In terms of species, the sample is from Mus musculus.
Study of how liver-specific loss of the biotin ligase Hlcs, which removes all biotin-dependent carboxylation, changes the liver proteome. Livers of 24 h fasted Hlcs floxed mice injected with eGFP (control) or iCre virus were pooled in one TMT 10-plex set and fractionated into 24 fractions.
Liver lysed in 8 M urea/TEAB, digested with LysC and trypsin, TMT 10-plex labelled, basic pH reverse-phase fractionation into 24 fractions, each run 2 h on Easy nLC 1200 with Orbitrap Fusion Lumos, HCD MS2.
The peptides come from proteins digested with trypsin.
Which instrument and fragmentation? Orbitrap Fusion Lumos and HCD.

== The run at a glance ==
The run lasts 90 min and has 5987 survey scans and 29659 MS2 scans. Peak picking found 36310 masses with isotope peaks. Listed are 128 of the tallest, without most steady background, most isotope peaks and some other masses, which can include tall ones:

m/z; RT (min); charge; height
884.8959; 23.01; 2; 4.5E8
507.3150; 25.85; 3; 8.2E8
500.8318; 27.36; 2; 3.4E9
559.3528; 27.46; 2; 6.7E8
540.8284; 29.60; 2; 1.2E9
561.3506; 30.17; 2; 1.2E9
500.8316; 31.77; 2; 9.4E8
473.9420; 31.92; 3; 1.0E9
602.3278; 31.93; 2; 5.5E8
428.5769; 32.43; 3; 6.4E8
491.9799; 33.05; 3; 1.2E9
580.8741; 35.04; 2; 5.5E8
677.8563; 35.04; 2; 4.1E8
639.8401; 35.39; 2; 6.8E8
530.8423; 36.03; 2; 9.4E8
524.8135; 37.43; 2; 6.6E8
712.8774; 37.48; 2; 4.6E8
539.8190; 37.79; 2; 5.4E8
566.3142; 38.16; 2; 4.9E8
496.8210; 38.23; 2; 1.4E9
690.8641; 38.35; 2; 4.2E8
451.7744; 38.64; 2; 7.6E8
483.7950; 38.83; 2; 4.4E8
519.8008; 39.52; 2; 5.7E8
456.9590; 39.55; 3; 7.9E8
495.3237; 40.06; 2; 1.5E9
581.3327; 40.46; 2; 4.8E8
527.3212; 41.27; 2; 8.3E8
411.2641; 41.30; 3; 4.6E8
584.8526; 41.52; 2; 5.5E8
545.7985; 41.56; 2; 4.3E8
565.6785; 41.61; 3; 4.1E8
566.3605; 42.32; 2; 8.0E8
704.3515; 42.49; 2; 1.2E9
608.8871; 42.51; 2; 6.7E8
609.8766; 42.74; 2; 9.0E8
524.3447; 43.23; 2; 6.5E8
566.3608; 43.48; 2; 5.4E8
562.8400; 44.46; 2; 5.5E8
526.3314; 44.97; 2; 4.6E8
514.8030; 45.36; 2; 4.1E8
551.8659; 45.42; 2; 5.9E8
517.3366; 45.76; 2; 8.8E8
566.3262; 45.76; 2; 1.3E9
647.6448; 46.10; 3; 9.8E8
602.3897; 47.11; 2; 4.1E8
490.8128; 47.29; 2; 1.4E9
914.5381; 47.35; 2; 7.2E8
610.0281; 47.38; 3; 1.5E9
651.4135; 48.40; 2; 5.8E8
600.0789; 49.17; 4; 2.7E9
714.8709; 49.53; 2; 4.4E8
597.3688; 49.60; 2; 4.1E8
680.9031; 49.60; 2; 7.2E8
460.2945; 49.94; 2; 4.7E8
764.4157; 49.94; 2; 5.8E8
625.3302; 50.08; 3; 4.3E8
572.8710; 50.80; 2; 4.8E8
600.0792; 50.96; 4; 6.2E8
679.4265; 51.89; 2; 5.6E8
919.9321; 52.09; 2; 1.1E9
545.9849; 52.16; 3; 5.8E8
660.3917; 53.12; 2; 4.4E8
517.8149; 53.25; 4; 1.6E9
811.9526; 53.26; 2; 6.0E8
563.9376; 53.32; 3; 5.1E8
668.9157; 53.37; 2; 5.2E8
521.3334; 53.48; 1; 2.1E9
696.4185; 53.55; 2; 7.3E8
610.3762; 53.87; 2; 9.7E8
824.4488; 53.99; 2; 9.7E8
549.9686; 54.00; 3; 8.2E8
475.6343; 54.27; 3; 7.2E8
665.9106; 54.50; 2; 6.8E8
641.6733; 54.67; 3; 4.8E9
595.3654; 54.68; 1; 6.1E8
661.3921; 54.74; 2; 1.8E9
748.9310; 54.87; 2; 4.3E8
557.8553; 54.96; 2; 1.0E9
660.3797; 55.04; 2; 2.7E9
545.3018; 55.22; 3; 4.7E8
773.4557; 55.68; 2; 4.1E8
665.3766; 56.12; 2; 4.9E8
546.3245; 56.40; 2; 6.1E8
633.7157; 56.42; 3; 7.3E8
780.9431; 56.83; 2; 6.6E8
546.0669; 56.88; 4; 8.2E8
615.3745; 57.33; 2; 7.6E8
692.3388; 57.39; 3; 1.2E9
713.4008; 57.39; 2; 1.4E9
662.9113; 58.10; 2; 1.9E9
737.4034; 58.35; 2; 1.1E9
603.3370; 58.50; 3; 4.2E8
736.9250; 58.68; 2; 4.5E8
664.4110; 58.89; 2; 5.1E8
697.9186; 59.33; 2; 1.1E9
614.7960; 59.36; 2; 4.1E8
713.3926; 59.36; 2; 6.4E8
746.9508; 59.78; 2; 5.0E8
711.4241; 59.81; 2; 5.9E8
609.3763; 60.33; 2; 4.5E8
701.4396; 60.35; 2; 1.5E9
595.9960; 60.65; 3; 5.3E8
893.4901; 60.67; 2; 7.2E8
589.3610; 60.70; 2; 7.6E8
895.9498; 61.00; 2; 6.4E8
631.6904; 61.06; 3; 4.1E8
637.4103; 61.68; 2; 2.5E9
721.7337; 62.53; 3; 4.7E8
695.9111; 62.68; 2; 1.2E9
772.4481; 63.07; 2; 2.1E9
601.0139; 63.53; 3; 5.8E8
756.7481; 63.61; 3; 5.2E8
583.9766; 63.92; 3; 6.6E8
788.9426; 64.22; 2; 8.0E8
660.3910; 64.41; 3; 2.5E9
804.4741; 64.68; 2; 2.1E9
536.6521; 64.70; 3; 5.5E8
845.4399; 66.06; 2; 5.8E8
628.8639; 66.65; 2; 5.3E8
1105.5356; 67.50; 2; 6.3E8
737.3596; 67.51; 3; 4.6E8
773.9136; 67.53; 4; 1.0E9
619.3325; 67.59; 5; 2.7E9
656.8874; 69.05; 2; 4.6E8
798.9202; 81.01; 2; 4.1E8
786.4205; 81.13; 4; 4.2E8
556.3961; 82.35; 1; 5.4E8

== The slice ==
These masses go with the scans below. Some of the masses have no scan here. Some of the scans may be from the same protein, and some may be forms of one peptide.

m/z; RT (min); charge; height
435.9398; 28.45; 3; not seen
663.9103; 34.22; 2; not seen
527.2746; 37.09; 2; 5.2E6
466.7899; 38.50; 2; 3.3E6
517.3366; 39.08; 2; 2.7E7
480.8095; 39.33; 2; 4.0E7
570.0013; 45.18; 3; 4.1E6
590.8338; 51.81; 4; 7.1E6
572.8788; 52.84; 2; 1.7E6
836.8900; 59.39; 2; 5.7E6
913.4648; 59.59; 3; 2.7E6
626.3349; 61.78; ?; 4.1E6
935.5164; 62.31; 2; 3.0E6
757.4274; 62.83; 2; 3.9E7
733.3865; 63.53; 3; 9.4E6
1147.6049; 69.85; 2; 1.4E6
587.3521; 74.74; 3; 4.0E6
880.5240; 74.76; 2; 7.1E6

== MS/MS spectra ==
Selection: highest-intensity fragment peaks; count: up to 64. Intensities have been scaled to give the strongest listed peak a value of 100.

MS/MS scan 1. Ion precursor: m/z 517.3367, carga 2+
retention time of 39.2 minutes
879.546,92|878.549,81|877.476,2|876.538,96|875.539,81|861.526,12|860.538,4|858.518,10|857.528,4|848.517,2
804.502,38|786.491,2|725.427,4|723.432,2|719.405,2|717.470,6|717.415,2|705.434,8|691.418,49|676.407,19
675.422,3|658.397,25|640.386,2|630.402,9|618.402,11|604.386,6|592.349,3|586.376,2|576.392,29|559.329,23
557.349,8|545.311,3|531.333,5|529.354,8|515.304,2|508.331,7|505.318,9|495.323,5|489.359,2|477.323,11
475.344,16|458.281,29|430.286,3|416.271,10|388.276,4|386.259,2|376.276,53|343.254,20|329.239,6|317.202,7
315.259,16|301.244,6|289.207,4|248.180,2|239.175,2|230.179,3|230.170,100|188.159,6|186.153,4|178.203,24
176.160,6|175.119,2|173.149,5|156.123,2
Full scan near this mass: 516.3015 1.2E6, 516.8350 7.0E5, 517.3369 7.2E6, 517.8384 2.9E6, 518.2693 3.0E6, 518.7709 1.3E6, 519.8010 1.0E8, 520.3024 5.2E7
Call: no confident match

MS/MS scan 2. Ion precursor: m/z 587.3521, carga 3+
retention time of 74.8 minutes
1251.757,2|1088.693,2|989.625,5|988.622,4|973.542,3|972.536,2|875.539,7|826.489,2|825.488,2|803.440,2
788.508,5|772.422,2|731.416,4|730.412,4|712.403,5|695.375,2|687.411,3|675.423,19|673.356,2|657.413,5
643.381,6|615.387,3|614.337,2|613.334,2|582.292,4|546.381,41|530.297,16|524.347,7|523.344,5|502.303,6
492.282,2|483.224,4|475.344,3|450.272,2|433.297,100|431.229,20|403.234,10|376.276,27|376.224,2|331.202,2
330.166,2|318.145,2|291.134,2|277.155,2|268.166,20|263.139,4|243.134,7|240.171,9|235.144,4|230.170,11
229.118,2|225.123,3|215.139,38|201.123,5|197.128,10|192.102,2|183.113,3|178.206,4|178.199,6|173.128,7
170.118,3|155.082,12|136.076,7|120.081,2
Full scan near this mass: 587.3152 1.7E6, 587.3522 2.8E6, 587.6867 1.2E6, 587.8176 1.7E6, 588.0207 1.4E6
Call: EIPGIYVLSLEIGK[TMT6plex] [very high, 99%]
Source protein: Palmitoyl-protein thioesterase 1 (Ppt1, O88531)
Identified fragments:
376.276 → y1+
433.297 → y2+
546.381 → y3+
675.423 → y4+
788.508 → y5+
875.539 → y6+
988.622 → y7+
243.134 → b2+
673.356 → b6+
772.422 → b7+
972.536 → b9+
657.413 → y4-H2O+
225.123 → b2-H2O+
492.282 → b5-H2O+
215.139 → a2+
155.082 → internal PG
173.128 → internal LS-CO
183.113 → internal LS-H2O
201.123 → internal LS
235.144 → internal YV-CO
263.139 → internal YV
268.166 → internal IPG
277.155 → internal IY
330.166 → internal SLE
376.224 → internal IYV
431.229 → internal PGIY
530.297 → internal PGIYV
643.381 → internal PGIYVL
136.076 → Y immonium
230.170 → cleaved tag
989.625 → y7+ M+1

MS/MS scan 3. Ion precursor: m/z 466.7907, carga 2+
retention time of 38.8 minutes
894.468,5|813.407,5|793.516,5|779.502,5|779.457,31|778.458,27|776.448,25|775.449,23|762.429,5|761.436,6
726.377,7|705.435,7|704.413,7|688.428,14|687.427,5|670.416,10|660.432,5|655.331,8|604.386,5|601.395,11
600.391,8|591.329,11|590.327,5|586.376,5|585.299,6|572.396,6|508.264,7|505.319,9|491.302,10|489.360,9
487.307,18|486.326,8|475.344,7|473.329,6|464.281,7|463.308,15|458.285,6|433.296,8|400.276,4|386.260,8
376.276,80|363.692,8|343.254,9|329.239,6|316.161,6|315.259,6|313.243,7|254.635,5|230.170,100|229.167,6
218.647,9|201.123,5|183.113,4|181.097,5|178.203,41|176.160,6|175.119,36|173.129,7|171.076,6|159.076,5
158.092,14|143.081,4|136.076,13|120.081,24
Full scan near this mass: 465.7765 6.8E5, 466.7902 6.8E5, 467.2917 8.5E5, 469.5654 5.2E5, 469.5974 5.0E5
Call: [TMT6plex]-LGSLSAR [moderate, 80%]; anything else [very low, 20%]
Source protein: Perilipin-5 (Plin5, Q8BVZ1) (or a close relative), if the peptide is right
Identified fragments:
175.119 → y1+
590.327 → y6+
343.254 → b1+
400.276 → b2+
487.307 → b3+
600.391 → b4+
687.427 → b5+
158.092 → y1-NH3+
316.161 → y3-NH3+
315.259 → a1+
572.396 → a4+
230.170 → cleaved tag

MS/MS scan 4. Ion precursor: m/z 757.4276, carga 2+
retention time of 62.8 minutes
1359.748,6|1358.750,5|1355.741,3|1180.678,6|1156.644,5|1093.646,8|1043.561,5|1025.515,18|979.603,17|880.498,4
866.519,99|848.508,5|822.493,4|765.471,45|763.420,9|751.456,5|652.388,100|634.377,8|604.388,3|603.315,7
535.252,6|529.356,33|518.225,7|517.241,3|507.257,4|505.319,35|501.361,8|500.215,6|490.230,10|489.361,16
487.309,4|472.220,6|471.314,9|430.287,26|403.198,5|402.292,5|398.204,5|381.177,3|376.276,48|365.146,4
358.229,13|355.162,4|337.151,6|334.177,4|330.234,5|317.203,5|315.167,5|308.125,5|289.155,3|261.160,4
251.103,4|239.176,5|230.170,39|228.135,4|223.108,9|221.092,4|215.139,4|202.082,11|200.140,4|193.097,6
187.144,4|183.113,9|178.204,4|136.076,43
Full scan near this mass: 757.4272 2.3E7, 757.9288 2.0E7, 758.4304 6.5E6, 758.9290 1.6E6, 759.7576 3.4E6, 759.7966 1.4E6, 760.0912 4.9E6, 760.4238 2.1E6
Call: LGYSNITIFEK[TMT6plex] [very high, 99%]
Source protein: Dihydropyrimidine dehydrogenase [NADP(+)] (Dpyd, Q8CHR6)
Identified fragments:
376.276 → y1+
505.319 → y2+
652.388 → y3+
765.471 → y4+
866.519 → y5+
979.603 → y6+
1093.646 → y7+
1180.678 → y8+
334.177 → b3+
535.252 → b5+
487.309 → y2-H2O+
634.377 → y3-H2O+
848.508 → y5-H2O+
403.198 → b4-H2O+
517.241 → b5-H2O+
518.225 → b5-NH3+
507.257 → a5+
187.144 → internal IT-CO
193.097 → internal GY-CO
200.140 → internal NI-CO
202.082 → internal SN
215.139 → internal IT
221.092 → internal GY
223.108 → internal YS-CO
228.135 → internal NI
251.103 → internal YS
261.160 → internal IF
308.125 → internal GYS
315.167 → internal SNI
365.146 → internal YSN
136.076 → Y immonium
230.170 → cleaved tag

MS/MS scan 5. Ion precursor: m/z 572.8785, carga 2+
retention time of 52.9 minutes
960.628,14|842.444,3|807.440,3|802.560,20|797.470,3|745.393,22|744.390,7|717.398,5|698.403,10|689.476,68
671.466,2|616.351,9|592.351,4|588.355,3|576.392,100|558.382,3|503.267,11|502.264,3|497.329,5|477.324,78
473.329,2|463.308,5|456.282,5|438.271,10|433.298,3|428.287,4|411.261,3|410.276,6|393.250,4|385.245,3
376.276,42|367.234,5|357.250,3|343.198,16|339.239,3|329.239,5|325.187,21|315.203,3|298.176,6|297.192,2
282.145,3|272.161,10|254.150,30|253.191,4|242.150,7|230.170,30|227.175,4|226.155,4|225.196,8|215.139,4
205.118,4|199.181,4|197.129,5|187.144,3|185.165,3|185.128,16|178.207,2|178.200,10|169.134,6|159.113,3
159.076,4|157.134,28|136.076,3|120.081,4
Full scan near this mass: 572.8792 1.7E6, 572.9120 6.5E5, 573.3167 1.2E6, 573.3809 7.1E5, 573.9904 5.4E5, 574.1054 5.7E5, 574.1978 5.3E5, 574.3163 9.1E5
Call: AIGTLIVTK[TMT6plex] [very high, 99%]
Source protein: Protein-glutamine gamma-glutamyltransferase K (Tgm1, Q9JLF6)
Identified fragments:
376.276 → y1+
477.324 → y2+
576.392 → y3+
689.476 → y4+
802.560 → y5+
960.628 → y7+
185.128 → b2+
242.150 → b3+
343.198 → b4+
456.282 → b5+
558.382 → y3-H2O+
671.466 → y4-H2O+
325.187 → b4-H2O+
438.271 → b5-H2O+
157.134 → a2+
315.203 → a4+
428.287 → a5+
159.076 → internal GT
187.144 → internal TL-CO
197.129 → internal TL-H2O
199.181 → internal LI-CO
215.139 → internal TL
227.175 → internal LI
254.150 → internal IGT-H2O
272.161 → internal IGT
385.245 → internal IGTL
230.170 → cleaved tag

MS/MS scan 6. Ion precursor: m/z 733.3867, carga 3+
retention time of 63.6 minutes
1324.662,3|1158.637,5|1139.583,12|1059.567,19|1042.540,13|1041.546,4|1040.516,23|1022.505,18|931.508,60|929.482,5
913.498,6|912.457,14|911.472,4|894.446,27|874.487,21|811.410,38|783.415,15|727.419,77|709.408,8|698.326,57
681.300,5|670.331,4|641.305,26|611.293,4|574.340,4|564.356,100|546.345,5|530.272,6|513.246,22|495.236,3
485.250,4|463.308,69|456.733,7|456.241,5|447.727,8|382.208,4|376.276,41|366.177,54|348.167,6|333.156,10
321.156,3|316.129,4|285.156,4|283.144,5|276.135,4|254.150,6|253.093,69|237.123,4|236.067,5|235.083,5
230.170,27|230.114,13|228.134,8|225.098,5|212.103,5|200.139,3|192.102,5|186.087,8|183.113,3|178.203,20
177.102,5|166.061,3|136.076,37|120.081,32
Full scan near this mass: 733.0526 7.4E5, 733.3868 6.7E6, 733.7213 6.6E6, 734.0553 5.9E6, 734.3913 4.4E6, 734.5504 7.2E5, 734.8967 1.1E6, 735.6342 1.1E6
Call: DHIFQGLTQVQGFYTSK[TMT6plex] [very high, 99%]
Source protein: Dihydropyrimidine dehydrogenase [NADP(+)] (Dpyd, Q8CHR6)
Identified fragments:
376.276 → y1+
463.308 → y2+
564.356 → y3+
727.419 → y4+
874.487 → y5+
931.508 → y6+
1059.567 → y7+
1158.637 → y8+
253.093 → b2+
366.177 → b3+
513.246 → b4+
641.305 → b5+
321.156 → b5++
698.326 → b6+
811.410 → b7+
912.457 → b8+
456.733 → b8++
1040.516 → b9+
1139.583 → b10+
1324.662 → b12+
546.345 → y3-H2O+
709.408 → y4-H2O+
913.498 → y6-H2O+
1042.540 → y7-NH3+
235.083 → b2-H2O+
348.167 → b3-H2O+
495.236 → b4-H2O+
681.300 → b6-NH3+
894.446 → b8-H2O+
447.727 → b8-H2O++
1022.505 → b9-H2O+
225.098 → a2+
485.250 → a4+
670.331 → a6+
783.415 → a7+
186.087 → internal QG
200.139 → internal QV-CO
212.103 → internal TQ-H2O
228.134 → internal QV
230.114 → internal TQ
276.135 → internal FQ
285.156 → internal VQG
333.156 → internal FQG
120.081 → F immonium
136.076 → Y immonium
230.170 → cleaved tag

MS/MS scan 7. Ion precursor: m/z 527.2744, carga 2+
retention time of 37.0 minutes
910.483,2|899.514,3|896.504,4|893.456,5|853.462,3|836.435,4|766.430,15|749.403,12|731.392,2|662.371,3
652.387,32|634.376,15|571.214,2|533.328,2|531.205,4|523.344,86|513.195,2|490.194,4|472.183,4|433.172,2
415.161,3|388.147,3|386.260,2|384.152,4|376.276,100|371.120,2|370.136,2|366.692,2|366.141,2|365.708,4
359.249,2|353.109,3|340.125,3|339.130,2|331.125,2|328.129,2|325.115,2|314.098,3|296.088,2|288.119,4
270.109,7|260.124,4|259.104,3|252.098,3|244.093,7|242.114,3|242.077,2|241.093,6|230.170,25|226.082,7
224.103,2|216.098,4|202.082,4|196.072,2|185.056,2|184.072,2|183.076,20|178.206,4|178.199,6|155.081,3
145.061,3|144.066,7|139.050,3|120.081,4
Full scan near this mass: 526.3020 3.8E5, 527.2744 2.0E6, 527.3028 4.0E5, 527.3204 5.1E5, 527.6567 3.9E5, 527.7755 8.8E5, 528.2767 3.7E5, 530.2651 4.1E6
Call: [Acetyl]-TGSNEFK[TMT6plex] [very high, 99%]
Source protein: Mitotic checkpoint protein BUB3 (Bub3, Q9WVA3)
Identified fragments:
376.276 → y1+
523.344 → y2+
652.387 → y3+
766.430 → y4+
853.462 → y5+
910.483 → y6+
144.066 → b1+
288.119 → b3+
531.205 → b5+
359.249 → y1-NH3+
634.376 → y3-H2O+
749.403 → y4-NH3+
836.435 → y5-NH3+
893.456 → y6-NH3+
183.076 → b2-H2O+
270.109 → b3-H2O+
384.152 → b4-H2O+
513.195 → b5-H2O+
260.124 → a3+
145.061 → internal GS
184.072 → internal SN-H2O
202.082 → internal SN
216.098 → internal NE-CO
226.082 → internal NE-H2O
241.093 → internal GSN-H2O
244.093 → internal NE
259.104 → internal GSN
331.125 → internal SNE
388.147 → internal GSNE
120.081 → F immonium
230.170 → cleaved tag

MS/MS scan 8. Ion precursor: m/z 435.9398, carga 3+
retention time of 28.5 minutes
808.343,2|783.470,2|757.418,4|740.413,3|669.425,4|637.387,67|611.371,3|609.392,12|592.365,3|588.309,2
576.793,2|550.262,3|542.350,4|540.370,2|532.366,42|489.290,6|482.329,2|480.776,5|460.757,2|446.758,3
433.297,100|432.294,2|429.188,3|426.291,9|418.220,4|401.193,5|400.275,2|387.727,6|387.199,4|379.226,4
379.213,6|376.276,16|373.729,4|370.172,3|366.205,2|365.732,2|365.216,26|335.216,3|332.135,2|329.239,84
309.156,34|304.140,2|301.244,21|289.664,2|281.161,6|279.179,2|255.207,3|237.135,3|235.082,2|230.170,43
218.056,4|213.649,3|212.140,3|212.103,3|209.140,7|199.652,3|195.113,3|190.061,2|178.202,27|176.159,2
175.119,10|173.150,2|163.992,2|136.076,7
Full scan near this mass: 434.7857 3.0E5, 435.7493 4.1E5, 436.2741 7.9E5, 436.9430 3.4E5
Call: [TMT6plex]-VPPNHVGK[TMT6plex] [very high, 99%]
Source protein: Protein FAM98A (Fam98a, Q3TJZ6)
Identified fragments:
376.276 → y1+
433.297 → y2+
532.366 → y3+
669.425 → y4+
335.216 → y4++
783.470 → y5+
489.290 → y7++
329.239 → b1+
426.291 → b2+
637.387 → b4+
387.727 → b5++
480.776 → y7-NH3++
757.418 → b5-NH3+
379.213 → b5-NH3++
301.244 → a1+
609.392 → a4+
195.113 → internal PP
209.140 → internal HV-CO
212.103 → internal PN
237.135 → internal HV
309.156 → internal PPN
230.170 → cleaved tag

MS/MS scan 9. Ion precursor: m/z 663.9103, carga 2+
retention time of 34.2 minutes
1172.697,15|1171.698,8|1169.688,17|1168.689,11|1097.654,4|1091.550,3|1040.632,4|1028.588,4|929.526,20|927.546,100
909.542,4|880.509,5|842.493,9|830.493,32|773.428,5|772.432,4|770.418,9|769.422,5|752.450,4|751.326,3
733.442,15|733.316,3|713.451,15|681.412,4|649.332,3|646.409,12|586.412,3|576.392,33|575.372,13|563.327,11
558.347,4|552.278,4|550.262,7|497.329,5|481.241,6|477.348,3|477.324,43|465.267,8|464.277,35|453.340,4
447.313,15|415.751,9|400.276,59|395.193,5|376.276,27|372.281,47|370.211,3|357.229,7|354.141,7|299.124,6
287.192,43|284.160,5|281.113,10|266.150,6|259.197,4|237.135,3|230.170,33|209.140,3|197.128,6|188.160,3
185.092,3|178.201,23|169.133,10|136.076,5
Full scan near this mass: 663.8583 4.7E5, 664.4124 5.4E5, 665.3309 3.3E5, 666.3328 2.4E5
Call: [TMT6plex]-GLPPSAQAK[TMT6plex] [very high, 99%]
Source protein: Perilipin-5 (Plin5, Q8BVZ1)
Identified fragments:
376.276 → y1+
447.313 → y2+
575.372 → y3+
646.409 → y4+
733.442 → y5+
830.493 → y6+
415.751 → y6++
927.546 → y7+
464.277 → y7++
1040.632 → y8+
287.192 → b1+
400.276 → b2+
497.329 → b3+
681.412 → b5+
752.450 → b6+
880.509 → b7+
558.347 → y3-NH3+
909.542 → y7-H2O+
259.197 → a1+
372.281 → a2+
185.092 → internal PS
481.241 → internal PPSAQ
552.278 → internal PPSAQA
230.170 → cleaved tag

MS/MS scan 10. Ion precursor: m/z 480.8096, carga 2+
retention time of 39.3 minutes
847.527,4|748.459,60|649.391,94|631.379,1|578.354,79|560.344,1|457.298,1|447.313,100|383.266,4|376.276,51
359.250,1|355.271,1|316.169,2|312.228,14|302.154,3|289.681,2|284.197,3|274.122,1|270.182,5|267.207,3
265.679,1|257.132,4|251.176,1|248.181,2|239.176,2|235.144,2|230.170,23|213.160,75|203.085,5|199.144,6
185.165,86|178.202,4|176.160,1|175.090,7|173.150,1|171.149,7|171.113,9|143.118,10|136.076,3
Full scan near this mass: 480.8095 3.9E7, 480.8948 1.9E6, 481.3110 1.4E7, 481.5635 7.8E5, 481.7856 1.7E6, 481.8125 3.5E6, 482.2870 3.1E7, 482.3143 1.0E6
Call: IVVAMAK[TMT6plex] [very high, 99%]
Source protein: Enoyl-CoA hydratase, mitochondrial (Echs1, Q8BH95)
Identified fragments:
376.276 → y1+
447.313 → y2+
578.354 → y3+
649.391 → y4+
748.459 → y5+
847.527 → y6+
213.160 → b2+
312.228 → b3+
383.266 → b4+
359.250 → y1-NH3+
560.344 → y3-H2O+
631.379 → y4-H2O+
185.165 → a2+
355.271 → a4+
143.118 → internal VA-CO
171.113 → internal VA
171.149 → internal VV-CO
175.090 → internal AM-CO
199.144 → internal VV
203.085 → internal AM
270.182 → internal VVA
274.122 → internal AMA
302.154 → internal VAM
230.170 → cleaved tag

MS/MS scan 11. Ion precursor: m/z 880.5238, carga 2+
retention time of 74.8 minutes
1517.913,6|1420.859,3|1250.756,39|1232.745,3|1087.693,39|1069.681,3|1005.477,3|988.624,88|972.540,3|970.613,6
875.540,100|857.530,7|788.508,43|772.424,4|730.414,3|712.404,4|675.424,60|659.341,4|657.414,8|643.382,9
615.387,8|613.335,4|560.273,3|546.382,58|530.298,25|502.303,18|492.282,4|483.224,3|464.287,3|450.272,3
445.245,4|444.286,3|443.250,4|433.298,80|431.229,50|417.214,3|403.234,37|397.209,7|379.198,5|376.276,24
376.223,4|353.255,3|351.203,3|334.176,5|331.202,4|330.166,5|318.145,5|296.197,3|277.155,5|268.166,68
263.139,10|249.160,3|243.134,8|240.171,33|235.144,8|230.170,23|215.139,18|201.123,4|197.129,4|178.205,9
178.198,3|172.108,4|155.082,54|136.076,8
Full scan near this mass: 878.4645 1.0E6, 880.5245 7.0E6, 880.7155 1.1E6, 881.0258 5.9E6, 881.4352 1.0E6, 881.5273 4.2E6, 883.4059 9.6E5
Same neutral mass as scan 2, at another charge and at about the same time. Recurring here: that scan's b9+, y1+, y2+, y3+, y4+, y5+, y6+ and y7+.
Call: EIPGIYVLSLEIGK[TMT6plex] [very high, 99%]
Source protein: Palmitoyl-protein thioesterase 1 (Ppt1, O88531)
Identified fragments:
376.276 → y1+
433.298 → y2+
546.382 → y3+
675.424 → y4+
788.508 → y5+
875.540 → y6+
988.624 → y7+
1087.693 → y8+
1250.756 → y9+
1420.859 → y11+
1517.913 → y12+
243.134 → b2+
397.209 → b4+
772.424 → b7+
972.540 → b9+
657.414 → y4-H2O+
857.530 → y6-H2O+
970.613 → y7-H2O+
1069.681 → y8-H2O+
1232.745 → y9-H2O+
379.198 → b4-H2O+
492.282 → b5-H2O+
215.139 → a2+
155.082 → internal PG
201.123 → internal LS
235.144 → internal YV-CO
249.160 → internal IY-CO
263.139 → internal YV
268.166 → internal IPG
277.155 → internal IY
330.166 → internal SLE
334.176 → internal GIY
376.223 → internal IYV
431.229 → internal PGIY
443.250 → internal LSLE
530.298 → internal PGIYV
643.382 → internal PGIYVL
136.076 → Y immonium
230.170 → cleaved tag

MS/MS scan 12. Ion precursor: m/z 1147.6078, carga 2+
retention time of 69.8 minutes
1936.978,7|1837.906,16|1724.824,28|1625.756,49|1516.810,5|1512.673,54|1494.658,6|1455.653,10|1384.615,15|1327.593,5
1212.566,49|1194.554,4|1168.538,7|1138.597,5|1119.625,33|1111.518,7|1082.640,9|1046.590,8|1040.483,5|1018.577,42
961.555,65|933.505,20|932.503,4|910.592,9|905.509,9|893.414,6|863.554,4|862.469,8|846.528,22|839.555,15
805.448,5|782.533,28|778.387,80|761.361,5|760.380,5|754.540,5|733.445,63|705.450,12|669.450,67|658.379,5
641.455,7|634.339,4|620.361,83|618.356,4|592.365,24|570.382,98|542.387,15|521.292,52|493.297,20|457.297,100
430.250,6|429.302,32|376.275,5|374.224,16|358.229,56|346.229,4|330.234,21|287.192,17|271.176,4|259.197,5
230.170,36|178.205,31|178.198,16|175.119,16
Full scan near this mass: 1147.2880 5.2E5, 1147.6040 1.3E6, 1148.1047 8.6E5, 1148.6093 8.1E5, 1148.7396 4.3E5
Call: [TMT6plex]-GAVIVLGAGDTAFDC[Carbamidomethyl]ATSALR [very high, 99%]
Source protein: Dihydropyrimidine dehydrogenase [NADP(+)] (Dpyd, Q8CHR6)
Identified fragments:
175.119 → y1+
618.356 → y6+
778.387 → y7+
893.414 → y8+
1040.483 → y9+
1111.518 → y10+
1212.566 → y11+
1327.593 → y12+
1384.615 → y13+
1455.653 → y14+
1512.673 → y15+
1625.756 → y16+
1724.824 → y17+
1837.906 → y18+
1936.978 → y19+
287.192 → b1+
358.229 → b2+
457.297 → b3+
570.382 → b4+
669.450 → b5+
782.533 → b6+
839.555 → b7+
910.592 → b8+
1082.640 → b10+
1516.810 → b14+
271.176 → y2-NH3+
760.380 → y7-H2O+
761.361 → y7-NH3+
1194.554 → y11-H2O+
1494.658 → y15-H2O+
259.197 → a1+
330.234 → a2+
429.302 → a3+
542.387 → a4+
641.455 → a5+
754.540 → a6+
1138.597 → prec-H2O++
230.170 → cleaved tag

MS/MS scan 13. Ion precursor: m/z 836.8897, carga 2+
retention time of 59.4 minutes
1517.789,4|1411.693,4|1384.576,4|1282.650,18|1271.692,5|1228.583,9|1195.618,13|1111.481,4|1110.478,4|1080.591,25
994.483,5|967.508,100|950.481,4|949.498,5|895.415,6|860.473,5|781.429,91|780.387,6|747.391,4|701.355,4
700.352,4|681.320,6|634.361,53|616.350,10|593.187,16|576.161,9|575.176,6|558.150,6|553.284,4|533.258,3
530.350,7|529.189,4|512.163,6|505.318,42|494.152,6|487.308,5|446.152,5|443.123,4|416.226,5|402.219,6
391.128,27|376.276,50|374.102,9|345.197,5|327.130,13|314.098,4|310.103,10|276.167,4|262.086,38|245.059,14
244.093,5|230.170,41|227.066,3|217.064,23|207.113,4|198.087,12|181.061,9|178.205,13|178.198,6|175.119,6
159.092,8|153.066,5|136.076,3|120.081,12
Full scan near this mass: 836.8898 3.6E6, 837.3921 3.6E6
Call: M[Oxidation]NESDIWFEEK[TMT6plex] [very high, 99%]
Source protein: Sorting nexin-1 (Snx1, Q9WV80)
Identified fragments:
376.276 → y1+
505.318 → y2+
634.361 → y3+
781.429 → y4+
967.508 → y5+
1080.591 → y6+
1195.618 → y7+
1282.650 → y8+
1411.693 → y9+
262.086 → b2+
391.128 → b3+
593.187 → b5+
487.308 → y2-H2O+
616.350 → y3-H2O+
949.498 → y5-H2O+
950.481 → y5-NH3+
198.087 → b2-CH4SO+
245.059 → b2-NH3+
327.130 → b3-CH4SO+
374.102 → b3-NH3+
529.189 → b5-CH4SO+
575.176 → b5-H2O+
576.161 → b5-NH3+
244.093 → internal NE
446.152 → internal NESD
120.081 → F immonium
159.092 → W immonium
230.170 → cleaved tag

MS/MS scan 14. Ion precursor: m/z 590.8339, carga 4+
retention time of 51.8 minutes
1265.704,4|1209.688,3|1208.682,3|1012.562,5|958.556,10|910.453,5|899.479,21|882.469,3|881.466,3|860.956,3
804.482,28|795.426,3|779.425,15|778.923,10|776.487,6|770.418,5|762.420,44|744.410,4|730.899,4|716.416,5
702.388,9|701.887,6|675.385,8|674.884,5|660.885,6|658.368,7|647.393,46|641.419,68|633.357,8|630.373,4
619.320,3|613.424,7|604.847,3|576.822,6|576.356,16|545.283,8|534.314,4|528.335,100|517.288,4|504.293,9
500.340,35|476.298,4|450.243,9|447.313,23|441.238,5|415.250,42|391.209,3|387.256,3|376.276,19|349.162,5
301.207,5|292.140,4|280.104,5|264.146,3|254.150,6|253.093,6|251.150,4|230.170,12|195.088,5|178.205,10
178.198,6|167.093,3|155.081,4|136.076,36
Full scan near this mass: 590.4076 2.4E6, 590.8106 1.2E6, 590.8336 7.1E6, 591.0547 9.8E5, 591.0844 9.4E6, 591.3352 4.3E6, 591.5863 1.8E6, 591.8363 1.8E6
Call: [TMT6plex]-ANIIYPGHGPVIHN[Deamidated]AEAK[TMT6plex] [very high, 99%]
Source protein: Endoribonuclease LACTB2 (Lactb2, Q99KR3)
Identified fragments:
376.276 → y1+
447.313 → y2+
576.356 → y3+
647.393 → y4+
762.420 → y5+
899.479 → y6+
450.243 → y6++
1012.562 → y7+
1208.682 → y9+
604.847 → y9++
1265.704 → y10+
633.357 → y10++
701.887 → y11++
778.923 → y13++
301.207 → b1+
415.250 → b2+
528.335 → b3+
641.419 → b4+
804.482 → b5+
958.556 → b7+
576.822 → b9++
674.884 → b11++
630.373 → y4-NH3+
744.410 → y5-H2O+
881.466 → y6-H2O+
441.238 → y6-H2O++
387.256 → a2+
500.340 → a3+
613.424 → a4+
776.487 → a5+
155.081 → internal PG
167.093 → internal GH-CO
195.088 → internal GH
251.150 → internal IH
253.093 → internal HN[Deamidated]
254.150 → internal GPV
292.140 → internal PGH
349.162 → internal PGHG
391.209 → internal HGPV
545.283 → internal PGHGPV
136.076 → Y immonium
230.170 → cleaved tag
702.388 → y11++ M+1
779.425 → y13++ M+1
882.469 → y6-H2O+ M+1
1209.688 → y9+ M+1

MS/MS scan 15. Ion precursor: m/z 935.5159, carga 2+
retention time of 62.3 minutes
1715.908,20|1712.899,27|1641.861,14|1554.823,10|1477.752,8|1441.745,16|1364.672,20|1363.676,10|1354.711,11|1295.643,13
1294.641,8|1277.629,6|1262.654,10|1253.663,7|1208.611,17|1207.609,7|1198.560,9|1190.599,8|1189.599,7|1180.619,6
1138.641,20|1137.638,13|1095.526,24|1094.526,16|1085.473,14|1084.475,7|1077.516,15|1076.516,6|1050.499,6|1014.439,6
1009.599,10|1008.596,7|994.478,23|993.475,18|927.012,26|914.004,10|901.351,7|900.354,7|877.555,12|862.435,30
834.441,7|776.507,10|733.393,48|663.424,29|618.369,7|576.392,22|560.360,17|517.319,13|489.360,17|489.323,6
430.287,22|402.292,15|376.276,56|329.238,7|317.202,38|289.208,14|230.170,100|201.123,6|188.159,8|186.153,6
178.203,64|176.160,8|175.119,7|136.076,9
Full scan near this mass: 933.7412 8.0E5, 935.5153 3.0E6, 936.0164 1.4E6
Call: [TMT6plex]-SLSTDEMTLSSLK[TMT6plex] [very high, 99%]
Source protein: Dihydropyrimidine dehydrogenase [NADP(+)] (Dpyd, Q8CHR6)
Identified fragments:
376.276 → y1+
489.360 → y2+
576.392 → y3+
663.424 → y4+
776.507 → y5+
877.555 → y6+
1008.596 → y7+
1137.638 → y8+
317.202 → b1+
430.287 → b2+
517.319 → b3+
618.369 → b4+
733.393 → b5+
862.435 → b6+
993.475 → b7+
1094.526 → b8+
1207.609 → b9+
1294.641 → b10+
1076.516 → b8-H2O+
1189.599 → b9-H2O+
289.208 → a1+
402.292 → a2+
489.323 → a3+
834.441 → a6+
201.123 → internal LS
230.170 → cleaved tag
1190.599 → b9-H2O+ M+1
1295.643 → b10+ M+1

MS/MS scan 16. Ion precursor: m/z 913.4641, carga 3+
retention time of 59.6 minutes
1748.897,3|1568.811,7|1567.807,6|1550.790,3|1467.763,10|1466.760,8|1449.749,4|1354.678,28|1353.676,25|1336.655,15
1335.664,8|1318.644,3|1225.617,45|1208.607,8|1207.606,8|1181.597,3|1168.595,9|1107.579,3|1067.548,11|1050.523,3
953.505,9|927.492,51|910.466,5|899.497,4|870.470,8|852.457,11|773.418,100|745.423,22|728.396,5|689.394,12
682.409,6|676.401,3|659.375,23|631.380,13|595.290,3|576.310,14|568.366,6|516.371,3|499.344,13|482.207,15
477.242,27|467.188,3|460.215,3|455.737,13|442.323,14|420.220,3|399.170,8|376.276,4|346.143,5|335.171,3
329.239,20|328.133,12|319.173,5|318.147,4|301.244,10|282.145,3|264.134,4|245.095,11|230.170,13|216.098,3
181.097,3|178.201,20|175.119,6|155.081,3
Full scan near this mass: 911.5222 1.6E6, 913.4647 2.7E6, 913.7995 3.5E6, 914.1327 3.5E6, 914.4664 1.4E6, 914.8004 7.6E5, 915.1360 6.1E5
Call: [TMT6plex]-VLGC[Carbamidomethyl]NPGPM[Oxidation]TLQGTNTYLVGTGSR [very high, 99%]
Source protein: Endoribonuclease LACTB2 (Lactb2, Q99KR3)
Identified fragments:
175.119 → y1+
319.173 → y3+
420.220 → y4+
477.242 → y5+
576.310 → y6+
689.394 → y7+
852.457 → y8+
953.505 → y9+
1067.548 → y10+
1168.595 → y11+
1225.617 → y12+
1353.676 → y13+
1466.760 → y14+
1567.807 → y15+
329.239 → b1+
442.323 → b2+
499.344 → b3+
659.375 → b4+
773.418 → b5+
870.470 → b6+
927.492 → b7+
460.215 → y5-NH3+
1050.523 → y10-NH3+
1207.606 → y12-H2O+
1335.664 → y13-H2O+
1336.655 → y13-NH3+
1550.790 → y15-NH3+
910.466 → b7-NH3+
1107.579 → b9-CH4SO+
301.244 → a1+
631.380 → a4+
745.423 → a5+
899.497 → a7+
155.081 → internal PG
216.098 → internal TN
245.095 → internal PM[Oxidation]
328.133 → internal PM[Oxidation]T-H2O
346.143 → internal PM[Oxidation]T
399.170 → internal PGPM[Oxidation]
230.170 → cleaved tag
1208.607 → y12-H2O+ M+1
1354.678 → y13+ M+1
1467.763 → y14+ M+1
1568.811 → y15+ M+1

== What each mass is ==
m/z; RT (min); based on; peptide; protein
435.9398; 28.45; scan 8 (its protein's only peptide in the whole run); [TMT6plex]-VPPNHVGK[TMT6plex]; Fam98a (rests on one peptide)
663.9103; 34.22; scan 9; [TMT6plex]-GLPPSAQAK[TMT6plex]; Plin5
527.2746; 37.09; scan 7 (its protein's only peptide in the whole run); [Acetyl]-TGSNEFK[TMT6plex]; Bub3 (rests on one peptide)
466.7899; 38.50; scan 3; [TMT6plex]-LGSLSAR (uncertain); Plin5 (or a close relative), if the peptide is right
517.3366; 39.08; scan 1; no label; -
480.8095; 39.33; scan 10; IVVAMAK[TMT6plex]; Echs1
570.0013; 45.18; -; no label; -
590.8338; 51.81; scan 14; [TMT6plex]-ANIIYPGHGPVIHN[Deamidated]AEAK[TMT6plex]; Lactb2
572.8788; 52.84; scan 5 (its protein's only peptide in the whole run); AIGTLIVTK[TMT6plex]; Tgm1 (rests on one peptide)
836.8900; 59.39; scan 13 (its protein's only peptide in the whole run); M[Oxidation]NESDIWFEEK[TMT6plex]; Snx1 (rests on one peptide)
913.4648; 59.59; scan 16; [TMT6plex]-VLGC[Carbamidomethyl]NPGPM[Oxidation]TLQGTNTYLVGTGSR; Lactb2
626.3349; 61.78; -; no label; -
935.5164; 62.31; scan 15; [TMT6plex]-SLSTDEMTLSSLK[TMT6plex]; Dpyd
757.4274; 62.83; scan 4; LGYSNITIFEK[TMT6plex]; Dpyd
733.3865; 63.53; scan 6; DHIFQGLTQVQGFYTSK[TMT6plex]; Dpyd
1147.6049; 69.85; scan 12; [TMT6plex]-GAVIVLGAGDTAFDC[Carbamidomethyl]ATSALR; Dpyd
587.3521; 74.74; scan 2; EIPGIYVLSLEIGK[TMT6plex]; Ppt1
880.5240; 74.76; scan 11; EIPGIYVLSLEIGK[TMT6plex]; Ppt1

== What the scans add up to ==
- Scans 4, 6, 12 and 15: 4 peptides of Dihydropyrimidine dehydrogenase [NADP(+)] (Dpyd, Q8CHR6). These scans cover residues 209-219, 260-272, 291-307 and 333-353 of its 1025 residues.
- Scans 14 and 16: 2 peptides of Endoribonuclease LACTB2 (Lactb2, Q99KR3). These scans cover residues 18-41 and 192-209 of its 288 residues.